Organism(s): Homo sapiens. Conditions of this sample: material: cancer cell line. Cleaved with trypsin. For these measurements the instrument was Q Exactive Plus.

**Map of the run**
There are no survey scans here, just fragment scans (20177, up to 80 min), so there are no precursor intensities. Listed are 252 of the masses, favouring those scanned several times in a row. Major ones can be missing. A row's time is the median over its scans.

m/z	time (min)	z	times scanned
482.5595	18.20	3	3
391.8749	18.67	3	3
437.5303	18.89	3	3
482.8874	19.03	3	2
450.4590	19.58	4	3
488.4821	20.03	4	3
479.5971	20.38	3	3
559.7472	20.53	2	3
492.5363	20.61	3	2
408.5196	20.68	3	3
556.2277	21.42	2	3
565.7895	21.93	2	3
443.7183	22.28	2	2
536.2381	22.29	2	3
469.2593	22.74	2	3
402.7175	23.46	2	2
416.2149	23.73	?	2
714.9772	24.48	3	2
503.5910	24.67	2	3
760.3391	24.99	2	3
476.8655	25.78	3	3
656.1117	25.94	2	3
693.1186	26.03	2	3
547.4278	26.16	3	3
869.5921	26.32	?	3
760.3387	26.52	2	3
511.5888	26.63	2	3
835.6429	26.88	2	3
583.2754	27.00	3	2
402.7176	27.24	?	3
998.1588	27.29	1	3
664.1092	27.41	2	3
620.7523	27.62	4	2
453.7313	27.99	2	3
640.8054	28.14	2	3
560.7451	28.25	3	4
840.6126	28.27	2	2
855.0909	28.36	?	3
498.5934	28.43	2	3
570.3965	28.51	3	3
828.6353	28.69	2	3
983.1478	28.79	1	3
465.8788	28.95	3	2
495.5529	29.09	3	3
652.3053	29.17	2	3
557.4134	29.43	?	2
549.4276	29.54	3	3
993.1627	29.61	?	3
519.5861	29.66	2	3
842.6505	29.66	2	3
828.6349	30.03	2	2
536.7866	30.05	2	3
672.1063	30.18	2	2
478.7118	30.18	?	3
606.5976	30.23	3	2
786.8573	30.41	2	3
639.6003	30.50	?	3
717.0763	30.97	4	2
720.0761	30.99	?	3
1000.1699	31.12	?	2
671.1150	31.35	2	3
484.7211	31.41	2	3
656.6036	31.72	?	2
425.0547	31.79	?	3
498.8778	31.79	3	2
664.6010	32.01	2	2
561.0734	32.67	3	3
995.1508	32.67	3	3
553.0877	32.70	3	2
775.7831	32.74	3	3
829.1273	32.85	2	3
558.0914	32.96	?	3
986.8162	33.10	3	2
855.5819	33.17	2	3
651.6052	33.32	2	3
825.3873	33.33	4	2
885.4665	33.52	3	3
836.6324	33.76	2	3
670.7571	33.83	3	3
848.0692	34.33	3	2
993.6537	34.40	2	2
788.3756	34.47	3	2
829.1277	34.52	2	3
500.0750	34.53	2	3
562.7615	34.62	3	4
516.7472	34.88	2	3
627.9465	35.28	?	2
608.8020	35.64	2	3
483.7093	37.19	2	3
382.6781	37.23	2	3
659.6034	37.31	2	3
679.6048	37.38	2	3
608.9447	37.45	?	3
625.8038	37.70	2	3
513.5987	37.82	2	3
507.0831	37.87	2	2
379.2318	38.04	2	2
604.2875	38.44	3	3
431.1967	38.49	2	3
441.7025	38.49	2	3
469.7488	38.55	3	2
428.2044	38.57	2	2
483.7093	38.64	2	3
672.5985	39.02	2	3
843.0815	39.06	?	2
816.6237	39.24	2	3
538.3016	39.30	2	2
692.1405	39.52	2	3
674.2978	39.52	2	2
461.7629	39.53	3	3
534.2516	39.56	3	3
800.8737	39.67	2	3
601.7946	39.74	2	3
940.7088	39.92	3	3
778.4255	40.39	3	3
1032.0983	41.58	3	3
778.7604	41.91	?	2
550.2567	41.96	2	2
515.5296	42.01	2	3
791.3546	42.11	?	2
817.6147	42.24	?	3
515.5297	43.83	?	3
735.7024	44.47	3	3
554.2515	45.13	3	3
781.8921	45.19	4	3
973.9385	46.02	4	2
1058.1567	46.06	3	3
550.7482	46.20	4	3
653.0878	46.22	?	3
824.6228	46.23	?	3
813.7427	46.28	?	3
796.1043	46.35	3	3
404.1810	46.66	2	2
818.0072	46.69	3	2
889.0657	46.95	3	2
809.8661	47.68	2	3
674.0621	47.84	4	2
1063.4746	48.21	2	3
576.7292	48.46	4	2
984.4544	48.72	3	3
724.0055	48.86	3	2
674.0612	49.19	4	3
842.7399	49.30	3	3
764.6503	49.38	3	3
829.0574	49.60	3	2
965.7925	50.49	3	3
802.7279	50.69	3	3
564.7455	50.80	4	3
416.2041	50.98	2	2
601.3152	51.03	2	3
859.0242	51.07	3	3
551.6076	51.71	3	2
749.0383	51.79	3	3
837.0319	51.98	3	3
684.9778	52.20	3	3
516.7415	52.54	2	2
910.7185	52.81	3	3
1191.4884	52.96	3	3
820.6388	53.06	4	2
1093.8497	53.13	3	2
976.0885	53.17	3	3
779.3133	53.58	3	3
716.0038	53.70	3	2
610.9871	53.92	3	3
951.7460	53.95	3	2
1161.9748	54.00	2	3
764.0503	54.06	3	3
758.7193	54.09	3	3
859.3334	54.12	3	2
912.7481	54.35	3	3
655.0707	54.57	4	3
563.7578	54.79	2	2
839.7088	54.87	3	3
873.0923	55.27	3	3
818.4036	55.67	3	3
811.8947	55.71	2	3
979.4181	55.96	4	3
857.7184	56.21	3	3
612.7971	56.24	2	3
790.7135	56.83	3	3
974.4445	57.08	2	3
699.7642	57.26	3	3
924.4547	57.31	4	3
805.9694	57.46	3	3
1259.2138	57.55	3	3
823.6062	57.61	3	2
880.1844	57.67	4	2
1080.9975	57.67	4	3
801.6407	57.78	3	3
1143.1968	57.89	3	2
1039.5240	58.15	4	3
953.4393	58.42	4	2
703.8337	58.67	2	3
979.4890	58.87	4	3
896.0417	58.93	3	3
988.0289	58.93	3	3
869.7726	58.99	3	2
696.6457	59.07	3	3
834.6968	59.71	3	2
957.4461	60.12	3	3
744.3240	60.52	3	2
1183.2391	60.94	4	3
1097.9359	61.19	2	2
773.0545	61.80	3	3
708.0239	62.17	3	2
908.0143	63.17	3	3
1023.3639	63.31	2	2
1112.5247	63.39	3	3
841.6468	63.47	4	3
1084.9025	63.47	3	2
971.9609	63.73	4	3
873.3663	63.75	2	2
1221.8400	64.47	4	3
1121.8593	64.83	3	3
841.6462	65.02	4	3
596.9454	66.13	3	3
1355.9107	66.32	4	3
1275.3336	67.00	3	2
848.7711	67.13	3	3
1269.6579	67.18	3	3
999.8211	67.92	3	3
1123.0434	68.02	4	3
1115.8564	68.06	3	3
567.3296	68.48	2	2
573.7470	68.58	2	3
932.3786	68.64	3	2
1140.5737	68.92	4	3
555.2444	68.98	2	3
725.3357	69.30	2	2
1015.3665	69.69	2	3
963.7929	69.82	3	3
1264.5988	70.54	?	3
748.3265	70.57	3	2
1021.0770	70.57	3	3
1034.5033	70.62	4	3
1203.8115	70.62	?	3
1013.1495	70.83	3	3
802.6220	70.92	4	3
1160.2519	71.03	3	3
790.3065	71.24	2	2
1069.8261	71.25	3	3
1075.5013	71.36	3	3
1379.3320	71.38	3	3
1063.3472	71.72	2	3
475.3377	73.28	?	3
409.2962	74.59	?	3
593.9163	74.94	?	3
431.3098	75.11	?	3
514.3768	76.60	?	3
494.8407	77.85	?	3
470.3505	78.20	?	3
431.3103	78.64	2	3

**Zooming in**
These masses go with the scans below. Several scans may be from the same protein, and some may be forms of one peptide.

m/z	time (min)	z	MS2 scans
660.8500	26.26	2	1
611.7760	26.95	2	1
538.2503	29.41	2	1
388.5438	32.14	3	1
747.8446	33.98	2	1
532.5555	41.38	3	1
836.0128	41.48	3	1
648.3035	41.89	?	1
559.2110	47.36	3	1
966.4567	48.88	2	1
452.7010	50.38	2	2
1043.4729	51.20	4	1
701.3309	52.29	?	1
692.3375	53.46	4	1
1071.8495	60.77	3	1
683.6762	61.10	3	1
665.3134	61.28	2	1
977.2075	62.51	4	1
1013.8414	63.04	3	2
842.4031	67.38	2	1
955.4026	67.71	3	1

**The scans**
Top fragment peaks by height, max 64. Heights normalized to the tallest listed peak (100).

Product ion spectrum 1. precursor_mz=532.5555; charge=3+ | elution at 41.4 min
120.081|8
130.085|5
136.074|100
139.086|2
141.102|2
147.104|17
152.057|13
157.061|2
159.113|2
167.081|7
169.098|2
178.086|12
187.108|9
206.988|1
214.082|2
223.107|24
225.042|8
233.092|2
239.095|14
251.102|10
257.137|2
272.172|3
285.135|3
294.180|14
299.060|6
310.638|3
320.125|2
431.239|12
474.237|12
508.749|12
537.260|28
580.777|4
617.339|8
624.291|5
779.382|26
Assignment: YSSSGS(+79.97)PANSFHFK (high, 98%)
Matched peaks: {"294.18": "y2 +FK", "431.24": "y3 +H", "779.38": "y6 +NSF", "474.24": "y8²⁺ +PA", "251.10": "b2 +YS", "130.09": "y1-NH3", "508.75": "y9-H3PO4²⁺", "537.26": "y10-H3PO4²⁺", "580.78": "y11-H3PO4²⁺", "624.29": "y12-H3PO4²⁺", "233.09": "b2-H2O", "320.13": "b3-H2O", "223.11": "a2", "141.10": "int(PA-CO)", "169.10": "int(PA)", "257.14": "int(FH-CO)", "285.14": "int(FH)", "120.08": "imm F", "136.07": "imm Y"}

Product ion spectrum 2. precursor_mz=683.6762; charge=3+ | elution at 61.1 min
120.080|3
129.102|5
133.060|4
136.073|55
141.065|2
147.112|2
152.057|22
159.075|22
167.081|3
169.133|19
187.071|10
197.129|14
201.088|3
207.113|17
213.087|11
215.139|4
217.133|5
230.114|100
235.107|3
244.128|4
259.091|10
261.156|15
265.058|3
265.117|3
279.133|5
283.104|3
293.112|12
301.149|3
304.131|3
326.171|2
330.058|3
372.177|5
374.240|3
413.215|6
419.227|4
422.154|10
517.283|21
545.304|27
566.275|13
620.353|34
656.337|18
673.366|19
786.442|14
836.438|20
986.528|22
Assignment: DAYEELLTQAEIQGNINK (fairly high, 90%)
Matched peaks: {"147.11": "y1 +K", "261.16": "y2 +N", "374.24": "y3 +I", "545.30": "y5 +GN", "673.37": "y6 +Q", "786.44": "y7 +I", "986.53": "y9 +AE", "187.07": "b2 +DA", "129.10": "y1-H2O", "244.13": "y2-NH3", "656.34": "y6-NH3", "159.08": "a2", "301.15": "int(TQA)", "372.18": "int(EEL)", "413.22": "int(IQGN)", "422.15": "int(YEE)"}

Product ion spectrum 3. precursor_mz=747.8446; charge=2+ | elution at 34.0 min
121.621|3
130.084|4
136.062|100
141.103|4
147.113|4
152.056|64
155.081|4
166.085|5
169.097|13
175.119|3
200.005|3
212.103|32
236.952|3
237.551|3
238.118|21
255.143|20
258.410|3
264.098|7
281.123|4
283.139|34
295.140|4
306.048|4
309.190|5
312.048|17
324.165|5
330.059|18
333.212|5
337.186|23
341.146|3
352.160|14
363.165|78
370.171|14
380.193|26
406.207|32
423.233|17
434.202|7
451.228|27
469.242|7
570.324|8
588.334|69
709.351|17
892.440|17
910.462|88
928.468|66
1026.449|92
Assignment: GGPASVPSSS(+79.97)PGTSVK (low, 60%); GGPASVPSS(+79.97)SPGTSVK (very low, 15%); GGPASVPS(+79.97)SSPGTSVK (very low, 15%)
Matched peaks (first sequence): {"147.11": "y1 +K", "333.21": "y3 +SV", "588.33": "y6 +PGT", "1026.45": "y10", "212.10": "b3 +GGP", "283.14": "b4 +A", "370.17": "b5 +S", "469.24": "b6 +V", "130.08": "y1-NH3", "570.32": "y6-H2O", "928.47": "y10-H3PO4", "352.16": "b5-H2O", "451.23": "b6-H2O", "255.14": "a4"}

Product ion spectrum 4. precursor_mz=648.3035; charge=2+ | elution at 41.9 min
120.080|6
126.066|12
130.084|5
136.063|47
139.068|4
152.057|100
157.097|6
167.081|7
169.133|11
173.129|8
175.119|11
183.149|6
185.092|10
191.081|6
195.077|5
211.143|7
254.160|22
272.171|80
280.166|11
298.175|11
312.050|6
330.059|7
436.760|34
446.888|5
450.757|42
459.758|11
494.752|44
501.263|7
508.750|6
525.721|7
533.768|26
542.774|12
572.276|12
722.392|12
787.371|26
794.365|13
Assignment: (+42.01)-AAKS(+79.97)TQDSLPR (very low, 20%); (+42.01)-AAKSTQDS(+79.97)LPR (very low, 10%)
Matched peaks (first sequence): {"175.12": "y1 +R", "272.17": "y2 +P", "185.09": "b2 +(+42.01)-AA", "254.16": "y2-H2O", "167.08": "b2-H2O", "157.10": "a2"}

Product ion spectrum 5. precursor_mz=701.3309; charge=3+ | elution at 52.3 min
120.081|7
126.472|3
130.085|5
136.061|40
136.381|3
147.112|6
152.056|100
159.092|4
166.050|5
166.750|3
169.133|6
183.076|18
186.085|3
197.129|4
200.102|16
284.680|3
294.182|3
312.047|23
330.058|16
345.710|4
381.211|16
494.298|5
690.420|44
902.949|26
Assignment: AQDTISRGS(+79.97)DDSVPVISFK (very low, 25%); AQDTISRGSDDS(+79.97)VPVISFK (very low, 25%); AQDTIS(+79.97)RGSDDSVPVISFK (very low, 20%); AQDT(+79.97)ISRGSDDSVPVISFK (very low, 20%)
Matched peaks (first sequence): {"147.11": "y1 +K", "294.18": "y2 +F", "381.21": "y3 +S", "494.30": "y4 +I", "690.42": "y6 +PV", "345.71": "y6²⁺", "200.10": "b2 +AQ", "130.09": "y1-NH3", "902.95": "y17-H3PO4²⁺", "183.08": "b2-NH3", "169.13": "int(VP-CO)", "197.13": "int(VP)", "120.08": "imm F"}

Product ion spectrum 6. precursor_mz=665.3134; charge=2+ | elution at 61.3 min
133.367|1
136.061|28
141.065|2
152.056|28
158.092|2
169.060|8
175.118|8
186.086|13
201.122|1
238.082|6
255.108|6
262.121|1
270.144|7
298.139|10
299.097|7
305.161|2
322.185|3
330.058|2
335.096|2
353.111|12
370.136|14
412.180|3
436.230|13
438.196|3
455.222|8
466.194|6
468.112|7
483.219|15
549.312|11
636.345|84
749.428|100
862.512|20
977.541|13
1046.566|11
Assignment: ANS(+79.97)DIISLNFR (high, 99%)
Matched peaks: {"175.12": "y1 +R", "322.19": "y2 +F", "436.23": "y3 +N", "549.31": "y4 +L", "636.35": "y5 +S", "749.43": "y6 +I", "862.51": "y7 +I", "977.54": "y8 +D", "186.09": "b2 +AN", "468.11": "b4 +S(+79.97)D", "305.16": "y2-NH3", "1046.57": "y9-H3PO4", "169.06": "b2-NH3", "255.11": "b3-H3PO4", "370.14": "b4-H3PO4", "483.22": "b5-H3PO4", "158.09": "a2", "201.12": "int(IS)"}

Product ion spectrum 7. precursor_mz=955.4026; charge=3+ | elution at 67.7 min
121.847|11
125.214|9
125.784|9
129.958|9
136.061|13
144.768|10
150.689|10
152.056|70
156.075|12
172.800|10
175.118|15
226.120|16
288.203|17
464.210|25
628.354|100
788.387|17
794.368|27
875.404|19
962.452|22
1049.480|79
Assignment: GM(+15.99)EGLIS(+79.97)PTEAMGNSNGASSSC(+57.02)PGWLR via the M+2 peak (low, 40%); GMEGLIS(+79.97)PTEAM(+15.99)GNSNGASSSC(+57.02)PGWLR via the M+2 peak (low, 40%); GM(+15.99)EGLISPTEAMGNS(+79.97)NGASSSC(+57.02)PGWLR via the M+2 peak (very low, 5%)
Matched peaks (first sequence): {"175.12": "y1 +R", "288.20": "y2 +L", "628.35": "y5 +PGW", "788.39": "y6 +C(+57.02)", "875.40": "y7 +S", "962.45": "y8 +S", "1049.48": "y9 +S"}

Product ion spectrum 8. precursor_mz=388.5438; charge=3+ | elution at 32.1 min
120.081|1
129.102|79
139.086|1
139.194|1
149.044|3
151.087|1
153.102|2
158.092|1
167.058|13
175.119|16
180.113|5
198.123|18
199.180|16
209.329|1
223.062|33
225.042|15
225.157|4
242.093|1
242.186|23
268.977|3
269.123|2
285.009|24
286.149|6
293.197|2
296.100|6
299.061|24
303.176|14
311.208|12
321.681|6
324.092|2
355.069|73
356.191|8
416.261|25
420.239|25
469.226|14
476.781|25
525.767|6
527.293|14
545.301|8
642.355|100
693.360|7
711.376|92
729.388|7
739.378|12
Assignment: ILKS(+79.97)PEIQR (high, 99%)
Matched peaks: {"175.12": "y1 +R", "303.18": "y2 +Q", "416.26": "y3 +I", "545.30": "y4 +E", "642.36": "y5 +P", "321.68": "y5²⁺", "469.23": "y7²⁺ +KS(+79.97)", "525.77": "y8²⁺ +L", "158.09": "y1-NH3", "286.15": "y2-NH3", "527.29": "y4-H2O", "711.38": "y6-H3PO4", "356.19": "y6-H3PO4²⁺", "420.24": "y7-H3PO4²⁺", "476.78": "y8-H3PO4²⁺", "199.18": "a2", "242.19": "int(LK)", "296.10": "int(KS(+79.97))"}

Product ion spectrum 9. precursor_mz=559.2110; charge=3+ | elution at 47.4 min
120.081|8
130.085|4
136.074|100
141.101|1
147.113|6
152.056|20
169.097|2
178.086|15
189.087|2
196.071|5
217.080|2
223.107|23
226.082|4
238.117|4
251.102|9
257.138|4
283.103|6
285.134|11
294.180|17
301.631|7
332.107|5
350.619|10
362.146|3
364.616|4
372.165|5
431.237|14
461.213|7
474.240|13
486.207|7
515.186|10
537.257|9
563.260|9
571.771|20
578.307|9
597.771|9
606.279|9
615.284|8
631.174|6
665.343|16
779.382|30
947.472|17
Assignment: YSS(+79.97)SGS(+79.97)PANSFHFK (low, 45%); YSSS(+79.97)GS(+79.97)PANSFHFK (low, 40%); YS(+79.97)SSGS(+79.97)PANSFHFK (very low, 5%)
Matched peaks (first sequence): {"147.11": "y1 +K", "294.18": "y2 +F", "431.24": "y3 +H", "578.31": "y4 +F", "665.34": "y5 +S", "779.38": "y6 +N", "947.47": "y8 +PA", "474.24": "y8²⁺", "251.10": "b2 +YS", "130.09": "y1-NH3", "537.26": "y10-H3PO4²⁺", "631.17": "b6-H3PO4", "223.11": "a2", "141.10": "int(PA-CO)", "169.10": "int(PA)", "257.14": "int(FH-CO)", "285.13": "int(FH)", "372.17": "int(SFH)", "486.21": "int(NSFH)", "120.08": "imm F", "136.07": "imm Y"}

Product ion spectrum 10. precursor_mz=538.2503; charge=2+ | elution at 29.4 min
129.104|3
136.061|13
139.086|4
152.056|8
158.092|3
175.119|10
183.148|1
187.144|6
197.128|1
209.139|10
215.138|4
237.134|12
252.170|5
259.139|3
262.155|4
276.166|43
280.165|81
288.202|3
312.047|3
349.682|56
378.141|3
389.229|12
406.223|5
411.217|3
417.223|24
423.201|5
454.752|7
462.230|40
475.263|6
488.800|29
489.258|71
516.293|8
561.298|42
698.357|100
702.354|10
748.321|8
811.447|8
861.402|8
Assignment: S(+79.97)PLHVGETR (high, 99%)
Matched peaks: {"175.12": "y1 +R", "276.17": "y2 +T", "462.23": "y4 +GE", "561.30": "y5 +V", "698.36": "y6 +H", "349.68": "y6²⁺", "811.45": "y7 +L", "406.22": "y7²⁺", "454.75": "y8²⁺ +P", "378.14": "b3 +S(+79.97)PL", "158.09": "y1-NH3", "259.14": "y2-NH3", "280.17": "b3-H3PO4", "417.22": "b4-H3PO4", "516.29": "b5-H3PO4", "702.35": "b7-H3PO4", "489.26": "precursor-H3PO4²⁺", "209.14": "int(HV-CO)", "237.13": "int(HV)", "423.20": "int(HVGE)"}

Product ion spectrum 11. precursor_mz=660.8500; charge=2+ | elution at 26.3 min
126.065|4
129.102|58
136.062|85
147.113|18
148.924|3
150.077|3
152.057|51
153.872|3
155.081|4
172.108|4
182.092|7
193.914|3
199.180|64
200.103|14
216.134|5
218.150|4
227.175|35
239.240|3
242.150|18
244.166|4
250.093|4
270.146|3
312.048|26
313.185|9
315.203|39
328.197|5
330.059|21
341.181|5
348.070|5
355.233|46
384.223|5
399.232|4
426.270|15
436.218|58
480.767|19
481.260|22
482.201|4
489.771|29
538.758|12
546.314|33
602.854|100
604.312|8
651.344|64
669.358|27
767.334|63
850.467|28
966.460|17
Assignment: ILQAKPTSS(+79.97)PAK (fairly high, 95%)
Matched peaks: {"147.11": "y1 +K", "218.15": "y2 +A", "315.20": "y3 +P", "482.20": "y4 +S(+79.97)", "767.33": "y7 +PTS", "966.46": "y9 +AK", "604.31": "y11²⁺ +LQ", "227.18": "b2 +IL", "355.23": "b3 +Q", "426.27": "b4 +A", "129.10": "y1-H2O", "384.22": "y4-H3PO4", "669.36": "y7-H3PO4", "399.23": "y8-H3PO4²⁺", "538.76": "y10-H2O²⁺", "199.18": "a2", "313.19": "int(LQA)", "328.20": "int(QAK)"}

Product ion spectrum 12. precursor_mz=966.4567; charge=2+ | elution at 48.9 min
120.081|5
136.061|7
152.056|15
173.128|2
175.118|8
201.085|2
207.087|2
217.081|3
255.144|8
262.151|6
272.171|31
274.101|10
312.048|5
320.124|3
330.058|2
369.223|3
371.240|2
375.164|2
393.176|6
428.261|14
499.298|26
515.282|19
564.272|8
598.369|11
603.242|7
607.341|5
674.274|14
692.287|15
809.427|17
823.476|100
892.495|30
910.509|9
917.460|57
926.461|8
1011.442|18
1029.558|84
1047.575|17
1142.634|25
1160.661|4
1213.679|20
Assignment: TDGFAEAIHS(+79.97)PQVAGVPR (high, 99%)
Matched peaks: {"175.12": "y1 +R", "272.17": "y2 +P", "371.24": "y3 +V", "428.26": "y4 +G", "499.30": "y5 +A", "598.37": "y6 +V", "823.48": "y8 +PQ", "564.27": "y10²⁺ +HS(+79.97)", "217.08": "b2 +TD", "274.10": "b3 +G", "692.29": "b7", "255.14": "y2-NH3", "892.50": "y9-H3PO4", "1029.56": "y10-H3PO4", "515.28": "y10-H3PO4²⁺", "1142.63": "y11-H3PO4", "1213.68": "y12-H3PO4", "607.34": "y12-H3PO4²⁺", "809.43": "y16-H3PO4²⁺", "603.24": "b6-H2O", "674.27": "b7-H2O", "1011.44": "b10-H3PO4", "917.46": "precursor-H3PO4²⁺", "201.09": "int(AE)", "320.12": "int(DGF)", "120.08": "imm F"}

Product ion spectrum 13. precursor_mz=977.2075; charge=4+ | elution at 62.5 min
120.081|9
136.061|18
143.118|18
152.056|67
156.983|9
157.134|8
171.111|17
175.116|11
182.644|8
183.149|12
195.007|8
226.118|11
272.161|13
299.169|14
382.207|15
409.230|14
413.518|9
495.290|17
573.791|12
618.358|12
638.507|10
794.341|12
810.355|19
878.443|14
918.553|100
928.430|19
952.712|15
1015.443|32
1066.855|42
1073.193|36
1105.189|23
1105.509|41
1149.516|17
Assignment: GLQLT(+79.97)PGIGGMQQHFFDDEDRTVPST(+79.97)PTLVVPHR (very low, 30%); GLQLT(+79.97)PGIGGMQQHFFDDEDRTVPS(+79.97)TPTLVVPHR (very low, 10%); GLQLT(+79.97)PGIGGMQQHFFDDEDRT(+79.97)VPSTPTLVVPHR (very low, 10%)
Matched peaks (first sequence): {"175.12": "y1 +R", "409.23": "y3 +PH", "918.55": "y8", "1105.19": "y29³⁺", "171.11": "b2 +GL", "299.17": "b3 +Q", "1105.51": "b11", "495.29": "b5-H3PO4", "143.12": "a2", "952.71": "precursor-H3PO4⁴⁺", "382.21": "int(PGIGG)", "120.08": "imm F"}

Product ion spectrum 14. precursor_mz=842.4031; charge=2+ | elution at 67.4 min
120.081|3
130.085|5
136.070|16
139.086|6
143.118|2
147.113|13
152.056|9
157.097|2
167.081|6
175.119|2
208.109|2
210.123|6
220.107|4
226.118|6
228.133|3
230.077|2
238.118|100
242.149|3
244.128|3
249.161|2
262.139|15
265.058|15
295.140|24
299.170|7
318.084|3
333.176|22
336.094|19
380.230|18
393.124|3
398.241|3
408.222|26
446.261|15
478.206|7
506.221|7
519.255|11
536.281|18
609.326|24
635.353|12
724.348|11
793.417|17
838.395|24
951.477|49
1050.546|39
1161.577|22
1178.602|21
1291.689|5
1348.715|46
Assignment: S(+79.97)PAGLQVLNDYLADK (high, 99%)
Matched peaks: {"147.11": "y1 +K", "262.14": "y2 +D", "333.18": "y3 +A", "446.26": "y4 +L", "609.33": "y5 +Y", "724.35": "y6 +D", "838.40": "y7 +N", "951.48": "y8 +L", "1050.55": "y9 +V", "1178.60": "y10 +Q", "1291.69": "y11 +L", "1348.72": "y12 +G", "265.06": "b2 +S(+79.97)P", "336.09": "b3 +A", "130.09": "y1-NH3", "244.13": "y2-H2O", "1161.58": "y10-NH3", "167.08": "b2-H3PO4", "238.12": "b3-H3PO4", "318.08": "b3-H2O", "295.14": "b4-H3PO4", "408.22": "b5-H3PO4", "536.28": "b6-H3PO4", "635.35": "b7-H3PO4", "793.42": "precursor-H3PO4²⁺", "226.12": "int(PAG)", "228.13": "int(QV)", "230.08": "int(ND)", "242.15": "int(LQ)", "299.17": "int(GLQ)", "398.24": "int(GLQV)", "506.22": "int(LNDY)"}

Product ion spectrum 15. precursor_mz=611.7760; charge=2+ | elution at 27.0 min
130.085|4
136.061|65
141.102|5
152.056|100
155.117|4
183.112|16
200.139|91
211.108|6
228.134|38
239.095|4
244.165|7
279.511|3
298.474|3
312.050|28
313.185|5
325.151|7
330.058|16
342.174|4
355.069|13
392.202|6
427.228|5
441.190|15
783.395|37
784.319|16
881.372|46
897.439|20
Assignment: NINPSTANS(+79.97)PK (high, 98%)
Matched peaks: {"244.17": "y2 +PK", "784.32": "y7", "881.37": "y8 +P", "441.19": "y8²⁺", "228.13": "b2 +NI", "342.17": "b3 +N", "130.09": "y1-NH3", "313.19": "y3-H3PO4", "427.23": "y4-H3PO4", "783.40": "y8-H3PO4", "392.20": "y8-H3PO4²⁺", "897.44": "y9-H3PO4", "211.11": "b2-NH3", "325.15": "b3-NH3", "200.14": "a2"}

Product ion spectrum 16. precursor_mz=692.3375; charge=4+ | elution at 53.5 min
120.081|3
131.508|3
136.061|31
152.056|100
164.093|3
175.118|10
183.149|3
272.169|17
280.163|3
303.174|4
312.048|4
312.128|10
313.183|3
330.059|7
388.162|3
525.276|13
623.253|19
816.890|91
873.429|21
Assignment: LGTLAQLHASHC(+57.02)LDDLPLSTPSS(+79.97)PR (low, 50%); LGTLAQLHASHC(+57.02)LDDLPLSTPS(+79.97)SPR (very low, 5%)
Matched peaks (first sequence): {"175.12": "y1 +R", "272.17": "y2 +P", "623.25": "y5 +PSS(+79.97)", "312.13": "y5²⁺", "816.89": "b15²⁺", "873.43": "b16²⁺ +L", "525.28": "y5-H3PO4", "313.18": "int(LAQ)"}

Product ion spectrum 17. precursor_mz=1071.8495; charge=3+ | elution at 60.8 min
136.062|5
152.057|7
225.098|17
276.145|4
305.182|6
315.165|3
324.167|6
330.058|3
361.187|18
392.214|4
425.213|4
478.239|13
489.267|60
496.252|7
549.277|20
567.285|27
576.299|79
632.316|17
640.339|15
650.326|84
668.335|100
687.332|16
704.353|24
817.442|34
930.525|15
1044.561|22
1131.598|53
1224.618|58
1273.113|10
Assignment: HSVTAATPPPS(+79.97)PTSGESGDLLSNLLQSPSSAK (low, 60%); HSVTAATPPPSPTSGES(+79.97)GDLLSNLLQSPSSAK (very low, 15%); HSVTAATPPPSPTS(+79.97)GESGDLLSNLLQSPSSAK (very low, 10%); HSVTAATPPPSPT(+79.97)SGESGDLLSNLLQSPSSAK (very low, 5%)
Matched peaks (first sequence): {"305.18": "y3 +SAK", "392.21": "y4 +S", "489.27": "y5 +P", "576.30": "y6 +S", "704.35": "y7 +Q", "817.44": "y8 +L", "930.53": "y9 +L", "1044.56": "y10 +N", "1131.60": "y11 +S", "225.10": "b2 +HS", "324.17": "b3 +V", "425.21": "b4 +T", "496.25": "b5 +A", "567.29": "b6 +A", "668.34": "b7 +T", "687.33": "y7-NH3", "1224.62": "y25-H3PO4²⁺", "478.24": "b5-H2O", "549.28": "b6-H2O", "650.33": "b7-H2O", "640.34": "a7", "315.17": "int(LSN)"}

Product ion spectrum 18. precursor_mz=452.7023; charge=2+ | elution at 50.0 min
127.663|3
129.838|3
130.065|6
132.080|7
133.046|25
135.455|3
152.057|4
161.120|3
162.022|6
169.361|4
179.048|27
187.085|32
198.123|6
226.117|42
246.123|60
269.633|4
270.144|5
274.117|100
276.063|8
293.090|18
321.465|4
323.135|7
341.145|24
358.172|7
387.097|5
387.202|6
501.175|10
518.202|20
Assignment: not identified

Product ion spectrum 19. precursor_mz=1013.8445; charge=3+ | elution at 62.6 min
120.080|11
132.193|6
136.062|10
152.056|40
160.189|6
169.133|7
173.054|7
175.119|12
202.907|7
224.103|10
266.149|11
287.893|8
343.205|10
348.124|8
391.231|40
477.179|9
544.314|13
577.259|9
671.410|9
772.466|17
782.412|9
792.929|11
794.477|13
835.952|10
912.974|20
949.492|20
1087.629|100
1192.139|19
Assignment: LGSAETPPPVPAPGSPVSGSS(+79.97)PFATQVGVIR (low, 40%); LGSAETPPPVPAPGS(+79.97)PVSGSSPFATQVGVIR (very low, 25%); LGSAETPPPVPAPGSPVS(+79.97)GSSPFATQVGVIR (very low, 10%); LGSAETPPPVPAPGSPVSGS(+79.97)SPFATQVGVIR (very low, 10%)
Matched peaks (first sequence): {"175.12": "y1 +R", "671.41": "y6", "772.47": "y7 +T", "1087.63": "y10 +PFA", "544.31": "y10²⁺", "949.49": "b10", "835.95": "y17-H3PO4²⁺", "912.97": "y19-H3PO4²⁺", "1192.14": "y25-H3PO4²⁺", "266.15": "int(PAP)", "391.23": "int(PPPV)", "120.08": "imm F"}

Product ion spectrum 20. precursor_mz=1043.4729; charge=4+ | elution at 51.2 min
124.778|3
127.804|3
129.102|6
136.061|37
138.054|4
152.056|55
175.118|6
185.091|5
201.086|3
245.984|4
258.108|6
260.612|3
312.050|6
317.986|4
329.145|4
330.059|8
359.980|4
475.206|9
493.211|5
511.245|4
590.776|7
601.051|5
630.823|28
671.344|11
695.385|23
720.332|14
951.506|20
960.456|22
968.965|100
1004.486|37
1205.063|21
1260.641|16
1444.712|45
Assignment: AQPSS(+79.97)PLEGQAEGVETTGSQEAPGGGHSPSPPDQQPIYFR (low, 40%); AQPS(+79.97)SPLEGQAEGVETTGSQEAPGGGHSPSPPDQQPIYFR (very low, 10%)
Matched peaks (first sequence): {"175.12": "y1 +R", "695.39": "y5", "951.51": "y7 +QQ", "1260.64": "y10 +PPD", "630.82": "y10²⁺", "1444.71": "y12 +PS", "968.97": "y18²⁺", "1004.49": "y19²⁺ +A", "1205.06": "y23²⁺", "960.46": "y18-NH3²⁺", "185.09": "int(PS)", "201.09": "int(AE)", "258.11": "int(QE)", "329.15": "int(QAE)", "493.21": "int(PGGGHS)"}

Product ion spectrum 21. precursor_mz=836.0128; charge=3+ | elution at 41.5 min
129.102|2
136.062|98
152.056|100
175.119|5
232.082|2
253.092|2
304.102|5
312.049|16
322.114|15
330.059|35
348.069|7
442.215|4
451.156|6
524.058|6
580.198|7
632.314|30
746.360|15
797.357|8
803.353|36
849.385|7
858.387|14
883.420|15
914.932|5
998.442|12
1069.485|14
Assignment: S(+79.97)DHEELSGSSTNLADHNPSSWR (fairly high, 90%)
Matched peaks: {"175.12": "y1 +R", "632.31": "y5", "746.36": "y6 +N", "883.42": "y7 +H", "442.22": "y7²⁺", "998.44": "y8 +D", "1069.49": "y9 +A", "858.39": "y16²⁺", "914.93": "y17²⁺ +L", "849.39": "y16-H2O²⁺", "322.11": "b3-H3PO4", "451.16": "b4-H3PO4", "580.20": "b5-H3PO4", "803.35": "precursor-H3PO4³⁺", "253.09": "int(DH)"}

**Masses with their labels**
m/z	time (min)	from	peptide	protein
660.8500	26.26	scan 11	ILQAKPTSS(+79.97)PAK	TCOF1
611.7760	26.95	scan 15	NINPSTANS(+79.97)PK	YAP1
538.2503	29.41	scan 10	S(+79.97)PLHVGETR	TRIM24
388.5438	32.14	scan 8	ILKS(+79.97)PEIQR	RPL4
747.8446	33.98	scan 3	GGPASVPSSS(+79.97)PGTSVK (site uncertain)	DYNC1LI2
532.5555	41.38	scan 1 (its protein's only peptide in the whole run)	YSSSGS(+79.97)PANSFHFK	EEF2K (rests on one peptide)
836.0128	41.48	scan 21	S(+79.97)DHEELSGSSTNLADHNPSSWR	MEIS2
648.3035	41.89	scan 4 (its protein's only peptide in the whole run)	(+42.01)-AAKS(+79.97)TQDSLPR (only a guess)	Putative uncharacterized protein FLJ32790 (Q96M66), if the peptide is right (rests on one peptide)
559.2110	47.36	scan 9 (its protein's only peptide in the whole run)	YSS(+79.97)SGS(+79.97)PANSFHFK (site uncertain)	EEF2K (rests on one peptide)
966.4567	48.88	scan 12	TDGFAEAIHS(+79.97)PQVAGVPR	TPR
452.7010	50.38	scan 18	unlabelled	-
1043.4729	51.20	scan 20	AQPSS(+79.97)PLEGQAEGVETTGSQEAPGGGHSPSPPDQQPIYFR (only a guess)	ATG2A (or a close relative), if the peptide is right
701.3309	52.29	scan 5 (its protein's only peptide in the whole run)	AQDTISRGS(+79.97)DDSVPVISFK (site uncertain)	RPS6KC1 (rests on one peptide)
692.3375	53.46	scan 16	LGTLAQLHASHC(+57.02)LDDLPLSTPSS(+79.97)PR (uncertain)	ZFYVE26, if the peptide is right
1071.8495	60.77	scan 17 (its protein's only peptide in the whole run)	HSVTAATPPPS(+79.97)PTSGESGDLLSNLLQSPSSAK (site uncertain)	XPO6 (rests on one peptide)
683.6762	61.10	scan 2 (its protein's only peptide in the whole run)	DAYEELLTQAEIQGNINK	IQGAP2 (rests on one peptide)
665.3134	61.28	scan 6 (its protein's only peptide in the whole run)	ANS(+79.97)DIISLNFR	FAM110B (rests on one peptide)
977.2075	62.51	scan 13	GLQLT(+79.97)PGIGGMQQHFFDDEDRTVPST(+79.97)PTLVVPHR (only a guess)	TPR, if the peptide is right
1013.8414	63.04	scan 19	LGSAETPPPVPAPGSPVSGSS(+79.97)PFATQVGVIR (site uncertain)	TRIM24
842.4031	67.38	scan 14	S(+79.97)PAGLQVLNDYLADK	EEF1B2
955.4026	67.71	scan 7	GM(+15.99)EGLIS(+79.97)PTEAMGNSNGASSSC(+57.02)PGWLR via the M+2 peak (site uncertain)	NEK9

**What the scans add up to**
- Scans 10 and 19: 2 peptides of Transcription intermediary factor 1-alpha (TRIM24, O15164). These scans cover residues 96-126 and 811-819 of its 1050 residues.